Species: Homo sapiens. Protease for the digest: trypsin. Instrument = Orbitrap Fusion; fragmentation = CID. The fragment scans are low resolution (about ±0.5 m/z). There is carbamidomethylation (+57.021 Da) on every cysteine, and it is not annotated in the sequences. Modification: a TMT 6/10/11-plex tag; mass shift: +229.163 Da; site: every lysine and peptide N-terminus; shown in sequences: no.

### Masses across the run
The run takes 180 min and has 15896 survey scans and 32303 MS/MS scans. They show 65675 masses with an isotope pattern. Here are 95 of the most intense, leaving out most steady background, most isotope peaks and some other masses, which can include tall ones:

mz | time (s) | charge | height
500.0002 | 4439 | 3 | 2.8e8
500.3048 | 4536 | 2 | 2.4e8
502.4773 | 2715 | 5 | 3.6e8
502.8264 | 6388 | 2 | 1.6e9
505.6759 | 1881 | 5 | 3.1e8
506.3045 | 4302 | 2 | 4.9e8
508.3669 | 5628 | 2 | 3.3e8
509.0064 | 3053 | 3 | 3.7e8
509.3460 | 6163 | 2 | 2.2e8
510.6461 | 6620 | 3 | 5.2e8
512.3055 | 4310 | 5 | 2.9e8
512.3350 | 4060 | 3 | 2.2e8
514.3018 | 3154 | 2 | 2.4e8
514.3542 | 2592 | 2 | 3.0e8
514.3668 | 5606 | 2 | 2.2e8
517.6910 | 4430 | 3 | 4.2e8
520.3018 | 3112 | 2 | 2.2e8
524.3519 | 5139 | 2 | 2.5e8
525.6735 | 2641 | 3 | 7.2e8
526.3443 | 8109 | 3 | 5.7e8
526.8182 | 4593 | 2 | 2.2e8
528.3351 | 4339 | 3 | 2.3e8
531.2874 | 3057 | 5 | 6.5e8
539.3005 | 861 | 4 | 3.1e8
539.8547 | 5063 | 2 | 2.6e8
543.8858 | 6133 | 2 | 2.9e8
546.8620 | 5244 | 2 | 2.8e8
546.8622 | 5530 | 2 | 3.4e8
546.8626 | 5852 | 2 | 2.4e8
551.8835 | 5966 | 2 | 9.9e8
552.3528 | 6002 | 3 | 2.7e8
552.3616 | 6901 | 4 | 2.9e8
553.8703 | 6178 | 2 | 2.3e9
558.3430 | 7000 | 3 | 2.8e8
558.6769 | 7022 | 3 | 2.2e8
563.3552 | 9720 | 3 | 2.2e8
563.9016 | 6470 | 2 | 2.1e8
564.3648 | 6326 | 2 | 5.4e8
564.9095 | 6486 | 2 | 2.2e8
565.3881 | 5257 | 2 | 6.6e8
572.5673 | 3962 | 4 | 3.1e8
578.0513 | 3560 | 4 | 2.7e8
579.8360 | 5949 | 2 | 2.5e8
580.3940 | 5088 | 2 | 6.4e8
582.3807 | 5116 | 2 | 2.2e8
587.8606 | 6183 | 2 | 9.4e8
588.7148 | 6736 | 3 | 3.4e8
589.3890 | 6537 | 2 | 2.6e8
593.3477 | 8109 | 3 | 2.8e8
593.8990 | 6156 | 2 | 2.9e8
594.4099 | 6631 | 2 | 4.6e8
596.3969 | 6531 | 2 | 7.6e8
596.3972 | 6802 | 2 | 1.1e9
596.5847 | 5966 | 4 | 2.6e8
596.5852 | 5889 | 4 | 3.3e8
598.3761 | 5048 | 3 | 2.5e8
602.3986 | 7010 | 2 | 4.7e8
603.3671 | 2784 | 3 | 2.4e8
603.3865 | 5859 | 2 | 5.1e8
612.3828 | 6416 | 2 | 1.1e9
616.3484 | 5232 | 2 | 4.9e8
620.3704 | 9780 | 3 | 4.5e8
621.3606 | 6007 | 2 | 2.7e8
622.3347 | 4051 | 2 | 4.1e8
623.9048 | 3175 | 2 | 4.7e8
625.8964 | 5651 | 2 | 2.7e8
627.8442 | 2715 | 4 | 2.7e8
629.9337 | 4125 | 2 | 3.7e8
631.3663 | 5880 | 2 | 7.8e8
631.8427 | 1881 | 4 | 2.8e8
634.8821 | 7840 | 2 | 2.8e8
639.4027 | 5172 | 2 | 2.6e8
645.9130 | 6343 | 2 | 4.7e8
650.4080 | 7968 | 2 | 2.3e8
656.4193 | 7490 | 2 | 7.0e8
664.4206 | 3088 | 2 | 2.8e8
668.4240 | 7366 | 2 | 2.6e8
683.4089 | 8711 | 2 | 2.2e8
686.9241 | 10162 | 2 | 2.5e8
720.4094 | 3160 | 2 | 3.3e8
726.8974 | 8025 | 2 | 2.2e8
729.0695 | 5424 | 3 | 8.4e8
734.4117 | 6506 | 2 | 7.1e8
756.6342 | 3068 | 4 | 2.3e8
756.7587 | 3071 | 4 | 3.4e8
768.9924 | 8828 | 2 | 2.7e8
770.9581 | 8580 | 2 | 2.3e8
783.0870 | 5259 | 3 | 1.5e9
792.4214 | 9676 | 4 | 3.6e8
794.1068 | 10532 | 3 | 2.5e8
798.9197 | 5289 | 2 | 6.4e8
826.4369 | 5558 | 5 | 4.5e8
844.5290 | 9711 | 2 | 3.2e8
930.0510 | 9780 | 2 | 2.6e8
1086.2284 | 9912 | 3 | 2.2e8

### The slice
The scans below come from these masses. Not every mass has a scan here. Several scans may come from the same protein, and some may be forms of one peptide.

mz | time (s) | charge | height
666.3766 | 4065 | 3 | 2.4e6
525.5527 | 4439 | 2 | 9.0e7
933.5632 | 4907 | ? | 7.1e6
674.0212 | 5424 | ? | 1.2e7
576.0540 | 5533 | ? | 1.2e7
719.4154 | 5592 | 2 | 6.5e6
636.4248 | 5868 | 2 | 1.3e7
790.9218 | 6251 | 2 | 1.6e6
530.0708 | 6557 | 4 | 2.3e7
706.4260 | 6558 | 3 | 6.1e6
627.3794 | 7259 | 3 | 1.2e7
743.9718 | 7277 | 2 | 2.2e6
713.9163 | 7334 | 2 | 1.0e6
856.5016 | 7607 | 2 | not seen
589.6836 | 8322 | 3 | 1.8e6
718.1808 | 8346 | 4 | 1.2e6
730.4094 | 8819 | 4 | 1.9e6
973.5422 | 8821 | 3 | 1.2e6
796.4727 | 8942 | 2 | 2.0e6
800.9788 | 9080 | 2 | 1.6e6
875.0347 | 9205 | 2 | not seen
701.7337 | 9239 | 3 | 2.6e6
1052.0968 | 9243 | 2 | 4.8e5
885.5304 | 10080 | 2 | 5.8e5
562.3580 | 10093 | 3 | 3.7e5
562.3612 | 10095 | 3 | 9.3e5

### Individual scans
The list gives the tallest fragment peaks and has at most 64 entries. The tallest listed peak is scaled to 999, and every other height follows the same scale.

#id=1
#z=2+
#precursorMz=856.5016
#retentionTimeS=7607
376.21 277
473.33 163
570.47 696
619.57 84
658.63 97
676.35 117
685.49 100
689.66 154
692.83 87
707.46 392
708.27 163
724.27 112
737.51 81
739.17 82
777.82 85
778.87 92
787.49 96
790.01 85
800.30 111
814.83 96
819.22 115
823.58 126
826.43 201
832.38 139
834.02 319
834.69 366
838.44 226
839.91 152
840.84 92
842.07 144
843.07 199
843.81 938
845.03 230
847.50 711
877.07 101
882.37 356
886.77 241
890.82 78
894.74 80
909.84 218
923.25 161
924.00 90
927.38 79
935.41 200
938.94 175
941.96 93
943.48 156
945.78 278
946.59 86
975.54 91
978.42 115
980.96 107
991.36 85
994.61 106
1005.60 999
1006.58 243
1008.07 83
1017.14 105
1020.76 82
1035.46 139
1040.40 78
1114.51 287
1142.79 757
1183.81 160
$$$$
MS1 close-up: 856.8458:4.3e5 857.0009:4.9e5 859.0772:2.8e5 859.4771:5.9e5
Assignments: 376.21 is y(1), 473.33 is y(2), 570.47 is y(3), 676.35 is b(3), 685.49 is y(9)^2+, 707.46 is y(4), 708.27 is y(4) 13C, 847.50 is precursor-18^2+, 890.82 is b(5), 935.41 is y(6), 1005.60 is b(6), 1006.58 is b(6) 13C, 1142.79 is b(7), 1183.81 is y(8)
Match: LWFTLDHPPK
Estimated probability: 0.99
Could also be: n/a
Protein: NADH-cytochrome b5 reductase 1 (CYB5R1, Q9UHQ9)

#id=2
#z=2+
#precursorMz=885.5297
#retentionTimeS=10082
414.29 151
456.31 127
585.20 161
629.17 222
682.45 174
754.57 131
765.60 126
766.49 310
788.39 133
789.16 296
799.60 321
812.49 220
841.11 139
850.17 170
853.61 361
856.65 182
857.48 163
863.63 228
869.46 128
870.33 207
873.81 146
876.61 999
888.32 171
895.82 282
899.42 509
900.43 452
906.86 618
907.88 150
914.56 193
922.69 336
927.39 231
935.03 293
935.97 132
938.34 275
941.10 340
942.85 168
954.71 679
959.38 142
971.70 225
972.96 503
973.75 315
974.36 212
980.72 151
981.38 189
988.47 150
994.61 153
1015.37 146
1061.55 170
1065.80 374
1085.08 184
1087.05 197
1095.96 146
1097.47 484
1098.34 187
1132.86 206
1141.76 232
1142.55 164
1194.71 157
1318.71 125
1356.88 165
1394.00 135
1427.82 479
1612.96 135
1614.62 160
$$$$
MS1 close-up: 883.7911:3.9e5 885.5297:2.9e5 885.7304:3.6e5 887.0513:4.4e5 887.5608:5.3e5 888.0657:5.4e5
Assignments: 414.29 is b(2), 799.60 is b(7), 870.33 is y(7), 876.61 is precursor-18^2+, 971.70 is y(8), 1141.76 is y(10), 1356.88 is y(13), 1427.82 is y(14)
Match: IAGGTGITPMLQLIR
Estimated probability: 0.60
Could also be: none of these, 0.40
Protein: NADH-cytochrome b5 reductase 1 (CYB5R1, Q9UHQ9) (or a close relative), if the peptide is right

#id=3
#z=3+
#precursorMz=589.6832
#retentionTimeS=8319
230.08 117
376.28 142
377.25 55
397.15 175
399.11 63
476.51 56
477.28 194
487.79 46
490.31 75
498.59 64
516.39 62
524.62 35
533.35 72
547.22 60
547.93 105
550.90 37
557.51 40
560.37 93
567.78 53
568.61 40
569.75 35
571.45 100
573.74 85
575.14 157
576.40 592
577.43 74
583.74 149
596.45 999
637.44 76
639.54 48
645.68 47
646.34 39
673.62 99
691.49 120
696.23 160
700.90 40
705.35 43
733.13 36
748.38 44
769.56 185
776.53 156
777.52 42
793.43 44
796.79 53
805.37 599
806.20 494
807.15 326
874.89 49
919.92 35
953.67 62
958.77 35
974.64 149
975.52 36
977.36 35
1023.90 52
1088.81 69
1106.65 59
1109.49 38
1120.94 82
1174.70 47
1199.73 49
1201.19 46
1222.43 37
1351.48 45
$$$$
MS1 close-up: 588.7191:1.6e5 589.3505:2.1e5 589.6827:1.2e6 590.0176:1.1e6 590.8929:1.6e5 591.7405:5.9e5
Assignments: 376.28 is y(1), 397.15 is b(4)^2+, 477.28 is y(2), 487.79 is y(6)^2+, 490.31 is b(2), 576.40 is y(3), 577.43 is y(3) 13C, 583.74 is precursor-18^3+, 596.45 is b(7)^2+, 637.44 is b(3), 639.54 is y(8)^2+, 691.49 is y(4), 696.23 is y(9)^2+ or b(9)^2+, 776.53 is b(4)-17, 777.52 is b(4)-17 13C, 793.43 is b(4), 974.64 is y(6), 975.52 is y(6) 13C
Match: FLFRPWDVTK
Estimated probability: 0.99
Could also be: n/a
Protein: Ubiquitin-like modifier-activating enzyme 1 (UBA1, P22314)

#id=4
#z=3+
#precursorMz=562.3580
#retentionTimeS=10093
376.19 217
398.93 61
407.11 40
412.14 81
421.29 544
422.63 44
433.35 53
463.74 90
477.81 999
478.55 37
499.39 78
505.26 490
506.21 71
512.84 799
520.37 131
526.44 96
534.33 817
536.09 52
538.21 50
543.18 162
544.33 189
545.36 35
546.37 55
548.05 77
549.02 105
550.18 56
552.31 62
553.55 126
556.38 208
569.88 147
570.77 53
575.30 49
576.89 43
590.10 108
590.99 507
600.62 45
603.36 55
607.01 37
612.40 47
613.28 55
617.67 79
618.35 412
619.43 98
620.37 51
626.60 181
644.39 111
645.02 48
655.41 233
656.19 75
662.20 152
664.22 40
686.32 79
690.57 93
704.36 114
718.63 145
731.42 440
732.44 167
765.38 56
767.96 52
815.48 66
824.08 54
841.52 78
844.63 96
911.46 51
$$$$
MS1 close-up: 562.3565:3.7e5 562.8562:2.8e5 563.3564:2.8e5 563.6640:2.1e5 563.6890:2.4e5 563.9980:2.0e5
Assignments: 376.19 is y(1), 421.29 is b(5)^2+, 477.81 is b(6)^2+, 505.26 is y(2), 506.21 is y(2) 13C, 534.33 is b(7)^2+, 556.38 is precursor-18^3+, 590.99 is b(8)^2+, 603.36 is b(3), 618.35 is y(3), 619.43 is y(3) 13C, 655.41 is b(9)^2+ or y(9)^2+, 704.36 is b(4), 731.42 is y(4), 732.44 is y(4) 13C, 841.52 is b(5), 844.63 is y(5)
Match: FLLTHLLLEK
Estimated probability: 0.90
Could also be: n/a
Protein: Retinol dehydrogenase 11 (RDH11, Q8TC12)

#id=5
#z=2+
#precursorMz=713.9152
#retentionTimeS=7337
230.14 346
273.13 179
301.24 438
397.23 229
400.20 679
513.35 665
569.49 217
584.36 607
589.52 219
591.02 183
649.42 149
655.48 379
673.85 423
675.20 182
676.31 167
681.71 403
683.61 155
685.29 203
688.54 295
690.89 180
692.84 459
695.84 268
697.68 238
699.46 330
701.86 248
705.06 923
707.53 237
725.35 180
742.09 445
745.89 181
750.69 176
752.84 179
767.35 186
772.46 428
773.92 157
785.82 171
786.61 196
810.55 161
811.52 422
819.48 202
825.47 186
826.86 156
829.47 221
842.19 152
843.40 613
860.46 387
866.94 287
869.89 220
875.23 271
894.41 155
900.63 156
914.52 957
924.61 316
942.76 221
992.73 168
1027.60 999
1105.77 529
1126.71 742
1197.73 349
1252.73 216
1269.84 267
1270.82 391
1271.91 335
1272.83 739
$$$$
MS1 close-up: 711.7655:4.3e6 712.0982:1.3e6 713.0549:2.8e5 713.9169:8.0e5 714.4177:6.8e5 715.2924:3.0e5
Assignments: 273.13 is a(1), 301.24 is b(1), 400.20 is b(2), 513.35 is b(3), 584.36 is b(4), 655.48 is b(5), 685.29 is y(5), 705.06 is precursor-18^2+, 772.46 is y(6), 811.52 is b(7)-18, 825.47 is y(7)-18, 829.47 is b(7), 843.40 is y(7), 914.52 is y(8), 924.61 is b(8)-18, 942.76 is b(8), 1027.60 is y(9), 1105.77 is b(9), 1126.71 is y(10), 1252.73 is b(10)
Match: AVLAASSLYFR
Estimated probability: 0.99
Could also be: n/a
Protein: Nucleus accumbens-associated protein 2 (NACC2, Q96BF6)

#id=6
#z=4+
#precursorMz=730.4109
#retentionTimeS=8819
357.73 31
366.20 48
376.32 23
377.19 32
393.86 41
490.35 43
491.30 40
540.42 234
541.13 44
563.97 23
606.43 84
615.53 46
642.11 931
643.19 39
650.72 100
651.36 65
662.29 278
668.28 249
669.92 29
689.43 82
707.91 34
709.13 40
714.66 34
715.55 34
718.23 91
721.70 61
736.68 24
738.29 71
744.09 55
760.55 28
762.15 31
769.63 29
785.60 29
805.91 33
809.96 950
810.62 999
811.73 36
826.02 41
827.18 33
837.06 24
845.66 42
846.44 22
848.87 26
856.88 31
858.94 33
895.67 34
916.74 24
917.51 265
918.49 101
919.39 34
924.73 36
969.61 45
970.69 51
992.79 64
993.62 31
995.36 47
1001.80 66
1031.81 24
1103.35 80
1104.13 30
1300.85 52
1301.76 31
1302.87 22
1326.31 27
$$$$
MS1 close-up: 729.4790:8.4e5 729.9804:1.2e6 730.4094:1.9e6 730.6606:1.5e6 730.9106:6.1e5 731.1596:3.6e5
Assignments: 376.32 is y(1), 540.42 is y(12)^3+, 642.11 is b(11)-18^2+, 650.72 is b(11)^2+, 662.29 is y(17)-18^3+, 668.28 is y(17)^3+, 689.43 is b(4), 718.23 is y(10)^2+, 785.60 is y(5), 809.96 is y(12)^2+, 845.66 is y(13)^2+, 917.51 is b(6), 918.49 is b(6) 13C, 924.73 is y(15)^2+, 1001.80 is y(17)^2+, 1103.35 is b(19)^2+, 1300.85 is b(11), 1301.76 is b(11) 13C
Match: MSQLPMPGGTAPSPLRPWAPQIK
Estimated probability: 0.90
Could also be: n/a
Protein: Synapsin-3 (SYN3, O14994)

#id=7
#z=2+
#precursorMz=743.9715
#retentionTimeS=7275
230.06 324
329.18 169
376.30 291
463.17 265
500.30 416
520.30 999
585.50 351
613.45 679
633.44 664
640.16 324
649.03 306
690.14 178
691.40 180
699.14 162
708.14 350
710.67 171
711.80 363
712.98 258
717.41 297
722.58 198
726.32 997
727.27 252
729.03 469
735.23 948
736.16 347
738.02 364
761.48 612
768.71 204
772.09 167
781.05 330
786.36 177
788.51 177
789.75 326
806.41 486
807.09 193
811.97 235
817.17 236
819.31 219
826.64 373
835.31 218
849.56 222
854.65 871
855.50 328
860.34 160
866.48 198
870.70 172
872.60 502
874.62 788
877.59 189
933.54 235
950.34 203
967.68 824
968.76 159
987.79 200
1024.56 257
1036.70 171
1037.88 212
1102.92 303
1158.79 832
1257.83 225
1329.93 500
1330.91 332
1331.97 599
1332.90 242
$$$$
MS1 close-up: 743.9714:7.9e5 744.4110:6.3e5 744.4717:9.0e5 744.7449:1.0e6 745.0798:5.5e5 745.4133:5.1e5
Assignments: 329.18 is b(1), 376.30 is y(1), 500.30 is b(3), 520.30 is y(3), 613.45 is b(4), 633.44 is y(4), 735.23 is precursor-18^2+, 761.48 is y(5), 854.65 is b(6), 855.50 is b(6) 13C, 874.62 is y(6), 967.68 is b(7), 968.76 is b(7) 13C, 987.79 is y(7), 1024.56 is b(8), 1158.79 is y(9)
Match: VGNILQLGSK
Estimated probability: 0.99
Could also be: n/a
Protein: Dystrophin (DMD, P11532)

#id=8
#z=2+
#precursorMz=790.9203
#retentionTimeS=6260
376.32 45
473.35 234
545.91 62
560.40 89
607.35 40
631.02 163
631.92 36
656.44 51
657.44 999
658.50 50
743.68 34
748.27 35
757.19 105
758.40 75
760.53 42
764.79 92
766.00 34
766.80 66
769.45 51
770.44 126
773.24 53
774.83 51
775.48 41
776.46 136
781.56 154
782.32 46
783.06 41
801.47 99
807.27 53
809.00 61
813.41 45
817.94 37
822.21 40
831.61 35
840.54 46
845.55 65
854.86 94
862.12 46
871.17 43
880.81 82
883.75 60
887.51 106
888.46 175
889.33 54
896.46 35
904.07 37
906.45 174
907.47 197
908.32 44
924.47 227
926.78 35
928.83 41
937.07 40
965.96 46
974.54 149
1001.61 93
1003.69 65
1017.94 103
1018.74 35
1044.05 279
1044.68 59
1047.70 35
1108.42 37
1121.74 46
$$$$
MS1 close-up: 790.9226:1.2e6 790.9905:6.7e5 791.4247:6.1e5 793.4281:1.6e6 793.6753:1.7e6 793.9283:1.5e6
Assignments: no ion series assigned
Match: no reliable match

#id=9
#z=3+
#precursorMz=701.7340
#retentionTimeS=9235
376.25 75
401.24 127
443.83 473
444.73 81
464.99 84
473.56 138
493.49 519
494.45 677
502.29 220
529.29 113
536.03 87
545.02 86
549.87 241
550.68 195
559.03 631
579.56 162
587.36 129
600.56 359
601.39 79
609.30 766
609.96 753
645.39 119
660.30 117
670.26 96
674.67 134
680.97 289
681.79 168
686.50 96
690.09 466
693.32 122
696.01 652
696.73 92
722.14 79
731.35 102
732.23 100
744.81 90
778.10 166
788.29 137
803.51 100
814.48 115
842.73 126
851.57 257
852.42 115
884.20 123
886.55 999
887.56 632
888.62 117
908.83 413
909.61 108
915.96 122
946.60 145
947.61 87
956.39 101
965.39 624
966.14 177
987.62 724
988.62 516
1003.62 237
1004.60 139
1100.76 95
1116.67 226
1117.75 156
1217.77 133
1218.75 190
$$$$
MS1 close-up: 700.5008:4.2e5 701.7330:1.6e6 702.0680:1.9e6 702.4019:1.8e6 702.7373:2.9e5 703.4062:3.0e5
Assignments: 401.24 is y(3), 443.83 is y(7)^2+, 493.49 is b(9)-18^2+, 494.45 is y(8)^2+, 502.29 is b(9)^2+, 529.29 is y(4), 549.87 is b(10)-18^2+, 559.03 is b(10)^2+, 579.56 is y(10)^2+, 600.56 is b(11)-18^2+, 609.30 is b(11)^2+, 660.30 is b(4), 696.01 is precursor-18^3+, 731.35 is b(5) or b(13)^2+, 788.29 is b(14)^2+ or b(6), 886.55 is y(7), 887.56 is y(7) 13C, 908.83 is b(16)^2+, 946.60 is b(8), 947.61 is b(8) 13C, 965.39 is b(17)^2+, 987.62 is y(8), 988.62 is y(8) 13C, 1003.62 is b(9), 1004.60 is b(9) 13C, 1100.76 is y(9), 1116.67 is b(10), 1117.75 is b(10) 13C, 1217.77 is b(11)
Match: LGM(ox)IAGGTGITPM(ox)LQLIR
Estimated probability: 0.99
Could also be: n/a
Protein: NADH-cytochrome b5 reductase 1 (CYB5R1, Q9UHQ9) (or a close relative)

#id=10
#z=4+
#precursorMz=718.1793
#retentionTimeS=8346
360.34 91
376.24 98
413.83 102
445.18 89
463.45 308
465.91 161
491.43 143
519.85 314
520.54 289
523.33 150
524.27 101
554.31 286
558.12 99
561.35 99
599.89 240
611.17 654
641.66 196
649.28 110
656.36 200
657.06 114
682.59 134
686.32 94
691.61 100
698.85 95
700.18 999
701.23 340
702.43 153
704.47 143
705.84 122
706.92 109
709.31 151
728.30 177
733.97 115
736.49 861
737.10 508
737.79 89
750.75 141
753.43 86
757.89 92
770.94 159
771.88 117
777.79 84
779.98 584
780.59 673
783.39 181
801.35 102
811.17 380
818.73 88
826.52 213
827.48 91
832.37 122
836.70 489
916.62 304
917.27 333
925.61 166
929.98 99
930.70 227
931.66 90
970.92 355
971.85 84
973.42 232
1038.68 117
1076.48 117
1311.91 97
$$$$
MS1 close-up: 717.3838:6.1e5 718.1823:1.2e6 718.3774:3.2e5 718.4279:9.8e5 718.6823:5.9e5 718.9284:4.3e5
Assignments: 360.34 is y(4)^2+, 376.24 is y(1), 463.45 is b(7)^2+, 465.91 is y(6)^2+, 523.33 is y(2), 649.28 is y(13)^3+, 656.36 is b(10)^2+, 700.18 is b(11)^2+, 736.49 is y(9)^2+, 779.98 is y(10)^2+, 826.52 is b(6), 827.48 is b(6) 13C, 836.70 is y(11)^2+, 916.62 is y(12)^2+, 925.61 is b(7), 930.70 is y(6), 931.66 is y(6) 13C, 970.92 is b(14)^2+, 973.42 is y(13)^2+, 1038.68 is b(8), 1076.48 is b(16)^2+, 1311.91 is b(10)
Match: VGQQAIVLCISPSKPNPVFK
Estimated probability: 0.99
Could also be: n/a
Protein: Nuclear respiratory factor 1 (NRF1, Q16656)

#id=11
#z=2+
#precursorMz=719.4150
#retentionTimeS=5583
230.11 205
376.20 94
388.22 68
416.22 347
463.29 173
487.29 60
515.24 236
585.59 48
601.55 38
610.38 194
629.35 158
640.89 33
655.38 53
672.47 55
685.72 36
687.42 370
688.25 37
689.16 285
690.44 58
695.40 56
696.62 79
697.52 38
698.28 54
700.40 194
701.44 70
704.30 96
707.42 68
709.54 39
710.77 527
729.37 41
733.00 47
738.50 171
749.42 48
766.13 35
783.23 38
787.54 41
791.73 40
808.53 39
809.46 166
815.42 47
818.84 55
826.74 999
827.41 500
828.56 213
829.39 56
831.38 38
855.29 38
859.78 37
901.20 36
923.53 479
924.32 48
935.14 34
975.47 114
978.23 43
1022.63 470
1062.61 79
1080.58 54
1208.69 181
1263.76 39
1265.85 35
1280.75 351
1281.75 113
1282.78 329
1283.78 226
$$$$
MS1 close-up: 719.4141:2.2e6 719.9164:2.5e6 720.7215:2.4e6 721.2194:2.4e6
Assignments: 376.20 is y(1), 388.22 is a(1), 416.22 is b(1), 463.29 is y(2), 487.29 is a(2), 515.24 is b(2), 610.38 is y(3), 629.35 is b(3), 672.47 is a(4), 700.40 is b(4), 701.44 is b(4) 13C, 710.77 is precursor-18^2+, 738.50 is y(4), 809.46 is y(5), 923.53 is y(6), 975.47 is b(6), 1022.63 is y(7), 1062.61 is b(7)
Match: WVNAQFSK
Estimated probability: 0.99
Could also be: n/a
Protein: Dystrophin (DMD, P11532)

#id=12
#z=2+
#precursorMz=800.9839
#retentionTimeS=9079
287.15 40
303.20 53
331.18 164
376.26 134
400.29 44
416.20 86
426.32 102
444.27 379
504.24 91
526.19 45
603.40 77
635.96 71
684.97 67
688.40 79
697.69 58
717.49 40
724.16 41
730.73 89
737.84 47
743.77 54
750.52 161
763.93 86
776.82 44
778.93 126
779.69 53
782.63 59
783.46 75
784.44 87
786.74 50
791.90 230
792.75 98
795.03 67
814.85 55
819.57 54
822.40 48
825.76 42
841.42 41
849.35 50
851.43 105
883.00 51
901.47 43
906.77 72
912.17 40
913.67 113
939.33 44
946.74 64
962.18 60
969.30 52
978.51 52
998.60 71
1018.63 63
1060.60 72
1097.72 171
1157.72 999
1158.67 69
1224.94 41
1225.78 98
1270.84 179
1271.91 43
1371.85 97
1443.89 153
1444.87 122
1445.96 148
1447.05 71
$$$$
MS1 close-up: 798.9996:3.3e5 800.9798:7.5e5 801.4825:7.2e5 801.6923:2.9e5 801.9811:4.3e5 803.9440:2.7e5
Assignments: 303.20 is a(1), 331.18 is b(1), 376.26 is y(1), 416.20 is a(2), 426.32 is b(2)-18, 444.27 is b(2), 504.24 is y(2), 603.40 is y(3), 635.96 is y(8)^2+, 688.40 is b(4), 750.52 is y(4), 791.90 is precursor-18^2+, 851.43 is b(5), 913.67 is y(5), 998.60 is b(6), 1060.60 is y(6), 1097.72 is b(7), 1157.72 is y(7), 1158.67 is y(7) 13C, 1225.78 is b(8), 1270.84 is y(8), 1271.91 is y(8) 13C
Match: TLPFYFVQK
Estimated probability: 0.90
Could also be: n/a
Protein: Protein mono-ADP-ribosyltransferase PARP12 (PARP12, Q9H0J9)

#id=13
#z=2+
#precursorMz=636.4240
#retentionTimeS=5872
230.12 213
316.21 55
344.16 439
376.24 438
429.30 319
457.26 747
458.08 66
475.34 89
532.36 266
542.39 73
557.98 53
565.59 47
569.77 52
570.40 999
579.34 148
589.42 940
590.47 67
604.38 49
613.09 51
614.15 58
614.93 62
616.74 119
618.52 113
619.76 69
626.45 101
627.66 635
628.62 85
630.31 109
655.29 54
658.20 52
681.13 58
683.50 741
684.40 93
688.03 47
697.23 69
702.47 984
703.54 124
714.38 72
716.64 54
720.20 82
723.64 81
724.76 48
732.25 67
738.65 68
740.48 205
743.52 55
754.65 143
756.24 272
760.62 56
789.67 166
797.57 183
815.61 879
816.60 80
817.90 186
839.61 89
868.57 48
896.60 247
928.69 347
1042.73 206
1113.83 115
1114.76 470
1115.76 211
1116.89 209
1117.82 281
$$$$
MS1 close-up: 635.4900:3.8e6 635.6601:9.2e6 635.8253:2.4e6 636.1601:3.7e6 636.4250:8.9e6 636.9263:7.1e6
Assignments: 316.21 is a(1), 344.16 is b(1), 376.24 is y(1), 429.30 is a(2), 457.26 is b(2), 458.08 is b(2) 13C, 475.34 is y(2), 532.36 is y(3), 542.39 is a(3), 570.40 is b(3), 589.42 is y(4), 590.47 is y(4) 13C, 627.66 is precursor-18^2+, 683.50 is b(4), 684.40 is b(4) 13C, 702.47 is y(5), 703.54 is y(5) 13C, 740.48 is b(5), 797.57 is b(6), 815.61 is y(6), 816.60 is y(6) 13C, 868.57 is a(7), 896.60 is b(7), 928.69 is y(7)
Match: NIILGGVK
Estimated probability: 0.99
Could also be: n/a
Protein: Ubiquitin-like modifier-activating enzyme 1 (UBA1, P22314)

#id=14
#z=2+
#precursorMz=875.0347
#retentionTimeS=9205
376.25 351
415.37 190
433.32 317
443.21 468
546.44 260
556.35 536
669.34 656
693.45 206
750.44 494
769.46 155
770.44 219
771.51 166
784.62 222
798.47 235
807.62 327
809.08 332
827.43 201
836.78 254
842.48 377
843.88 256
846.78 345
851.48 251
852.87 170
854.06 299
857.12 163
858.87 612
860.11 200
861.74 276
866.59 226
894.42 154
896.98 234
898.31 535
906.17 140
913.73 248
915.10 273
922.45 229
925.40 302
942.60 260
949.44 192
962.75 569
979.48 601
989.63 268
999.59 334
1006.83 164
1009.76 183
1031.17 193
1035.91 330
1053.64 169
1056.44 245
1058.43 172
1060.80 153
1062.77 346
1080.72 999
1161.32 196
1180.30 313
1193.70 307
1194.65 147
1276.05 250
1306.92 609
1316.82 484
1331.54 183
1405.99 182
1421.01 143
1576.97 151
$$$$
Assignments: 376.25 is y(1), 415.37 is a(2) or y(2)-18, 433.32 is y(2), 443.21 is b(2), 546.44 is y(3), 556.35 is b(3), 669.34 is b(4), 693.45 is y(4), 750.44 is y(5), 770.44 is b(5), 827.43 is b(6), 851.48 is y(6), 898.31 is b(7), 922.45 is y(7), 979.48 is y(8), 999.59 is b(8), 1056.44 is b(9), 1080.72 is y(9), 1193.70 is y(10), 1194.65 is y(10) 13C, 1306.92 is y(11), 1316.82 is b(11), 1405.99 is y(12)
Match: NVLLTGATGFLGK
Estimated probability: 0.99
Could also be: n/a
Protein: Fatty acyl-CoA reductase 1 (FAR1, Q8WVX9)

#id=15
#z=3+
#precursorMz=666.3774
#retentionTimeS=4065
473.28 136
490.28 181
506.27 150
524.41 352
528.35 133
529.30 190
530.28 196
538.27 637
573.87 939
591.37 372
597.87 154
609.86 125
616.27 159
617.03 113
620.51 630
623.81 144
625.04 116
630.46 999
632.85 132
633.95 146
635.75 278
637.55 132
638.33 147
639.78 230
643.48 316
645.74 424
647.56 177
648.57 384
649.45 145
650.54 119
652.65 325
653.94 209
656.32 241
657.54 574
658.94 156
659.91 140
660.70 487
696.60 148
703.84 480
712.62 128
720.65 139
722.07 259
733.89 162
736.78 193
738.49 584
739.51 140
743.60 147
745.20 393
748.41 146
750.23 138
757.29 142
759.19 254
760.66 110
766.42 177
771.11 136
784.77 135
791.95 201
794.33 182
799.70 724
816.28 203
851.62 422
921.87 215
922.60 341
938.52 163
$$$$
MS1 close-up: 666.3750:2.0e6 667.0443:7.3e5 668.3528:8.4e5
Assignments: 490.28 is y(2), 528.35 is b(3), 538.27 is b(7)^2+, 573.87 is b(8)^2+, 591.37 is y(3), 630.46 is b(9)^2+, 660.70 is precursor-18^3+, 703.84 is b(10)^2+, 738.49 is y(4), 739.51 is y(4) 13C, 851.62 is y(5), 922.60 is y(6), 938.52 is b(6)
Match: QAVHCIHAIFTNK
Estimated probability: 0.99
Could also be: n/a
Protein: Sister chromatid cohesion protein PDS5 homolog A (PDS5A, Q29RF7)

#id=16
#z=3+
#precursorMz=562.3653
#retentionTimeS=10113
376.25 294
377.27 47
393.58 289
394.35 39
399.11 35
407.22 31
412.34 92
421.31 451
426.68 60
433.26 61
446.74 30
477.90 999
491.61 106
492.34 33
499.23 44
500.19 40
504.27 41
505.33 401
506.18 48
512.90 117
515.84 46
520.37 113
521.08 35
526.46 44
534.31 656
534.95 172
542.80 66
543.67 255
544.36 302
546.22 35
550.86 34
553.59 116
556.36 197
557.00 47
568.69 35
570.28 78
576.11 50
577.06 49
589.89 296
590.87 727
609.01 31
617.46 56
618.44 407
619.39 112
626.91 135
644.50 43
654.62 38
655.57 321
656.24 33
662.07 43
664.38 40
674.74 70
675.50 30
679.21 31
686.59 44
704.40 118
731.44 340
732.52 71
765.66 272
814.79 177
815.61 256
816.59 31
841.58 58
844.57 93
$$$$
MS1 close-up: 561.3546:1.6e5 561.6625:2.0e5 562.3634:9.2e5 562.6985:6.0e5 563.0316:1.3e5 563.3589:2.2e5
The same precursor as scan 4 and at about the same time. Shared peaks include that scan's b(6)^2+, b(7)^2+, b(8)^2+, y(1), y(2), y(3), y(4) and y(5).
Assignments: 376.25 is y(1), 412.34 is b(5)-18^2+, 421.31 is b(5)^2+, 477.90 is b(6)^2+, 491.61 is y(6)^2+, 505.33 is y(2), 506.18 is y(2) 13C, 534.31 is b(7)^2+, 556.36 is precursor-18^3+, 590.87 is b(8)^2+, 618.44 is y(3), 619.39 is y(3) 13C, 655.57 is b(9)^2+, 704.40 is b(4), 731.44 is y(4), 732.52 is y(4) 13C, 841.58 is b(5), 844.57 is y(5)
Match: FLLTHLLLEK
Estimated probability: 0.99
Could also be: n/a
Protein: Retinol dehydrogenase 11 (RDH11, Q8TC12)

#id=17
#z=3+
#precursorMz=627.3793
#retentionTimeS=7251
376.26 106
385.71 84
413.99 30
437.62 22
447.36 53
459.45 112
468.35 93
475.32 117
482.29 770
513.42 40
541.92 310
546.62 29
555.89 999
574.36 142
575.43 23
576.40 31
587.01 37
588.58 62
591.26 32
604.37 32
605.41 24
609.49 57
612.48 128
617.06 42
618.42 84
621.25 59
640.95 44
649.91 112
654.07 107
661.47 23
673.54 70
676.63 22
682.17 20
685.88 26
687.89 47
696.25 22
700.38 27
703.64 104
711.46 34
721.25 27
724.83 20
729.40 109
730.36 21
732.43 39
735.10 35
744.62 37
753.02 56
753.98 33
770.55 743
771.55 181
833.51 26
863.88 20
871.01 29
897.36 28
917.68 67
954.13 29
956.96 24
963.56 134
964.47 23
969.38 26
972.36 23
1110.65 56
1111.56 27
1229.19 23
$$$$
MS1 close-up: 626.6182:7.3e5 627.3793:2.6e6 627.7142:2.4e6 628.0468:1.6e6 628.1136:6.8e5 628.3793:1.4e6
Assignments: 376.26 is y(1), 385.71 is y(5)^2+, 459.45 is y(6)^2+, 475.32 is y(2), 482.29 is b(7)^2+, 555.89 is b(8)^2+, 574.36 is y(3), 575.43 is y(3) 13C, 576.40 is y(8)^2+, 604.37 is b(9)^2+, 654.07 is b(10)^2+, 673.54 is y(4), 703.64 is b(11)^2+, 711.46 is b(5)-18, 729.40 is b(5), 730.36 is b(5) 13C, 753.02 is b(12)^2+, 770.55 is y(5), 771.55 is y(5) 13C, 917.68 is y(6), 963.56 is b(7), 964.47 is b(7) 13C, 1110.65 is b(8), 1111.56 is b(8) 13C
Match: PMVTAPHFPVVVK
Estimated probability: 0.99
Could also be: n/a
Protein: Synapsin-3 (SYN3, O14994)

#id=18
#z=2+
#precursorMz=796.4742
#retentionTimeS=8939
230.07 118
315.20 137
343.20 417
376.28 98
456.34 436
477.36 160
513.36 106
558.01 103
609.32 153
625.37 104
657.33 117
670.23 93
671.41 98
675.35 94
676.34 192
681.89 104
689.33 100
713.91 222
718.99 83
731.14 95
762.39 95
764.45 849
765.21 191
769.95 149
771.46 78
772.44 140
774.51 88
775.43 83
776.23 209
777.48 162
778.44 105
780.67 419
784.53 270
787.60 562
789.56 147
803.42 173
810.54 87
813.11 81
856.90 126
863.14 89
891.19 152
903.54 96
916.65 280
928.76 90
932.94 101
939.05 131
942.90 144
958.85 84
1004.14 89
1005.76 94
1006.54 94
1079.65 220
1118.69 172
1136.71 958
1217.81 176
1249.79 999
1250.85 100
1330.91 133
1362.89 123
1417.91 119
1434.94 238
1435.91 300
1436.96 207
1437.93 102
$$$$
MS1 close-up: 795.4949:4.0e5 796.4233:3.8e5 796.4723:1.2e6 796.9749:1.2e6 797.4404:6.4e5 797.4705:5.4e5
Assignments: 315.20 is a(1), 343.20 is b(1), 456.34 is b(2), 513.36 is b(3), 625.37 is y(11)^2+, 671.41 is y(6)-18, 676.34 is b(4), 689.33 is y(6), 771.46 is b(5)-18, 787.60 is precursor-18^2+, 789.56 is b(5), 803.42 is y(7), 903.54 is b(6), 916.65 is y(8), 1079.65 is y(9), 1118.69 is b(8), 1136.71 is y(10), 1217.81 is b(9), 1249.79 is y(11), 1250.85 is y(11) 13C, 1330.91 is b(10), 1417.91 is b(11)
Match: ILGYLNTNVLSR
Estimated probability: 0.99
Could also be: n/a
Protein: Sodium-dependent neutral amino acid transporter SLC6A17 (SLC6A17, Q9H1V8)

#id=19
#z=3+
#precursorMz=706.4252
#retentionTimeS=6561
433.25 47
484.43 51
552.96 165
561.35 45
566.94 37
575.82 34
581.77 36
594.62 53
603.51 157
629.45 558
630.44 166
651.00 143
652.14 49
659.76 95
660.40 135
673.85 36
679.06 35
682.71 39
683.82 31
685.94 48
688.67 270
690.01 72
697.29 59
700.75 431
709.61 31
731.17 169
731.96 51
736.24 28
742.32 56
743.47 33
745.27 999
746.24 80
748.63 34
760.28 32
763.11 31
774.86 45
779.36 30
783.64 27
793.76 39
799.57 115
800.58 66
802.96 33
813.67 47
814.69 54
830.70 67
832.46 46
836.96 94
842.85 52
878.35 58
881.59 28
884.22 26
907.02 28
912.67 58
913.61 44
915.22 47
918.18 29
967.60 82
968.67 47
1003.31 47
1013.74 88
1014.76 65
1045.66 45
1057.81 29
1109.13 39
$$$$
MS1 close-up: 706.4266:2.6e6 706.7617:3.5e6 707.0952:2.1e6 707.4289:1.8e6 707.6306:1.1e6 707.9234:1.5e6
Assignments: 433.25 is y(2), 552.96 is b(8)^2+, 561.35 is b(3), 603.51 is b(9)^2+, 629.45 is y(4), 630.44 is y(4) 13C, 651.00 is b(10)-18^2+, 659.76 is b(10)^2+, 688.67 is b(11)^2+, 700.75 is precursor-18^3+, 745.27 is b(12)^2+, 799.57 is y(6), 800.58 is y(6) 13C, 912.67 is y(7), 967.60 is b(7), 968.67 is b(7) 13C, 1013.74 is y(8), 1014.76 is y(8) 13C
Match: FALPTAHHTLGLPVGK
Estimated probability: 0.99
Could also be: n/a
Protein: NADH-cytochrome b5 reductase 1 (CYB5R1, Q9UHQ9)

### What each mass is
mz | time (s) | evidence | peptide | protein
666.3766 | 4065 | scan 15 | QAVHCIHAIFTNK | PDS5A
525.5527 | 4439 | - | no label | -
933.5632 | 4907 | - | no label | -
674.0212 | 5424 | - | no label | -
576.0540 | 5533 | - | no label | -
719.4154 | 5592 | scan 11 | WVNAQFSK | DMD
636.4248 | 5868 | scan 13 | NIILGGVK | UBA1
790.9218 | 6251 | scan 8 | no label | -
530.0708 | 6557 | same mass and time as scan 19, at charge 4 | FALPTAHHTLGLPVGK | CYB5R1
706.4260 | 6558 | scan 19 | FALPTAHHTLGLPVGK | CYB5R1
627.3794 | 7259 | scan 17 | PMVTAPHFPVVVK | SYN3
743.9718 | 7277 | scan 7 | VGNILQLGSK | DMD
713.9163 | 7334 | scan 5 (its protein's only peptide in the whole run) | AVLAASSLYFR | NACC2 (rests on one peptide)
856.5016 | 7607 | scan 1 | LWFTLDHPPK | CYB5R1
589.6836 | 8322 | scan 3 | FLFRPWDVTK | UBA1
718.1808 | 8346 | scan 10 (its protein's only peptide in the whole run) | VGQQAIVLCISPSKPNPVFK | NRF1 (rests on one peptide)
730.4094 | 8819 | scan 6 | MSQLPMPGGTAPSPLRPWAPQIK | SYN3
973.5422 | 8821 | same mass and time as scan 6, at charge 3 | MSQLPMPGGTAPSPLRPWAPQIK | SYN3
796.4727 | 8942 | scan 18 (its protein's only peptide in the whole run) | ILGYLNTNVLSR | SLC6A17 (rests on one peptide)
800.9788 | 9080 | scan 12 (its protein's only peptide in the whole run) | TLPFYFVQK | PARP12 (rests on one peptide)
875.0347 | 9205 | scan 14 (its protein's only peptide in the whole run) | NVLLTGATGFLGK | FAR1 (rests on one peptide)
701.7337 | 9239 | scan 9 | LGM(ox)IAGGTGITPM(ox)LQLIR | CYB5R1 (or a close relative)
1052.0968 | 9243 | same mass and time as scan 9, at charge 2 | LGM(ox)IAGGTGITPM(ox)LQLIR | CYB5R1 (or a close relative)
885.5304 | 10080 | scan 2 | IAGGTGITPMLQLIR (uncertain) | CYB5R1 (or a close relative), if the peptide is right
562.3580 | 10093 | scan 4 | FLLTHLLLEK | RDH11
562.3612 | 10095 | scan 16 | FLLTHLLLEK | RDH11

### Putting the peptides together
- Scans 1, 9 and 19: 3 peptides of NADH-cytochrome b5 reductase 1 (CYB5R1, Q9UHQ9). These scans cover residues 66-81, 179-196 and 239-248 of its 305 residues. 1 of the peptides could also come from a close relative. Scan 2 may belong here too.
- Scans 3 and 13: 2 peptides of Ubiquitin-like modifier-activating enzyme 1 (UBA1, P22314). These scans cover residues 90-97 and 517-526 of its 1058 residues.
- Scans 6 and 17: 2 peptides of Synapsin-3 (SYN3, O14994). These scans cover residues 236-248 and 393-415 of its 580 residues.
- Scans 7 and 11: 2 peptides of Dystrophin (DMD, P11532). These scans cover residues 24-31 and 396-405 of its 3685 residues.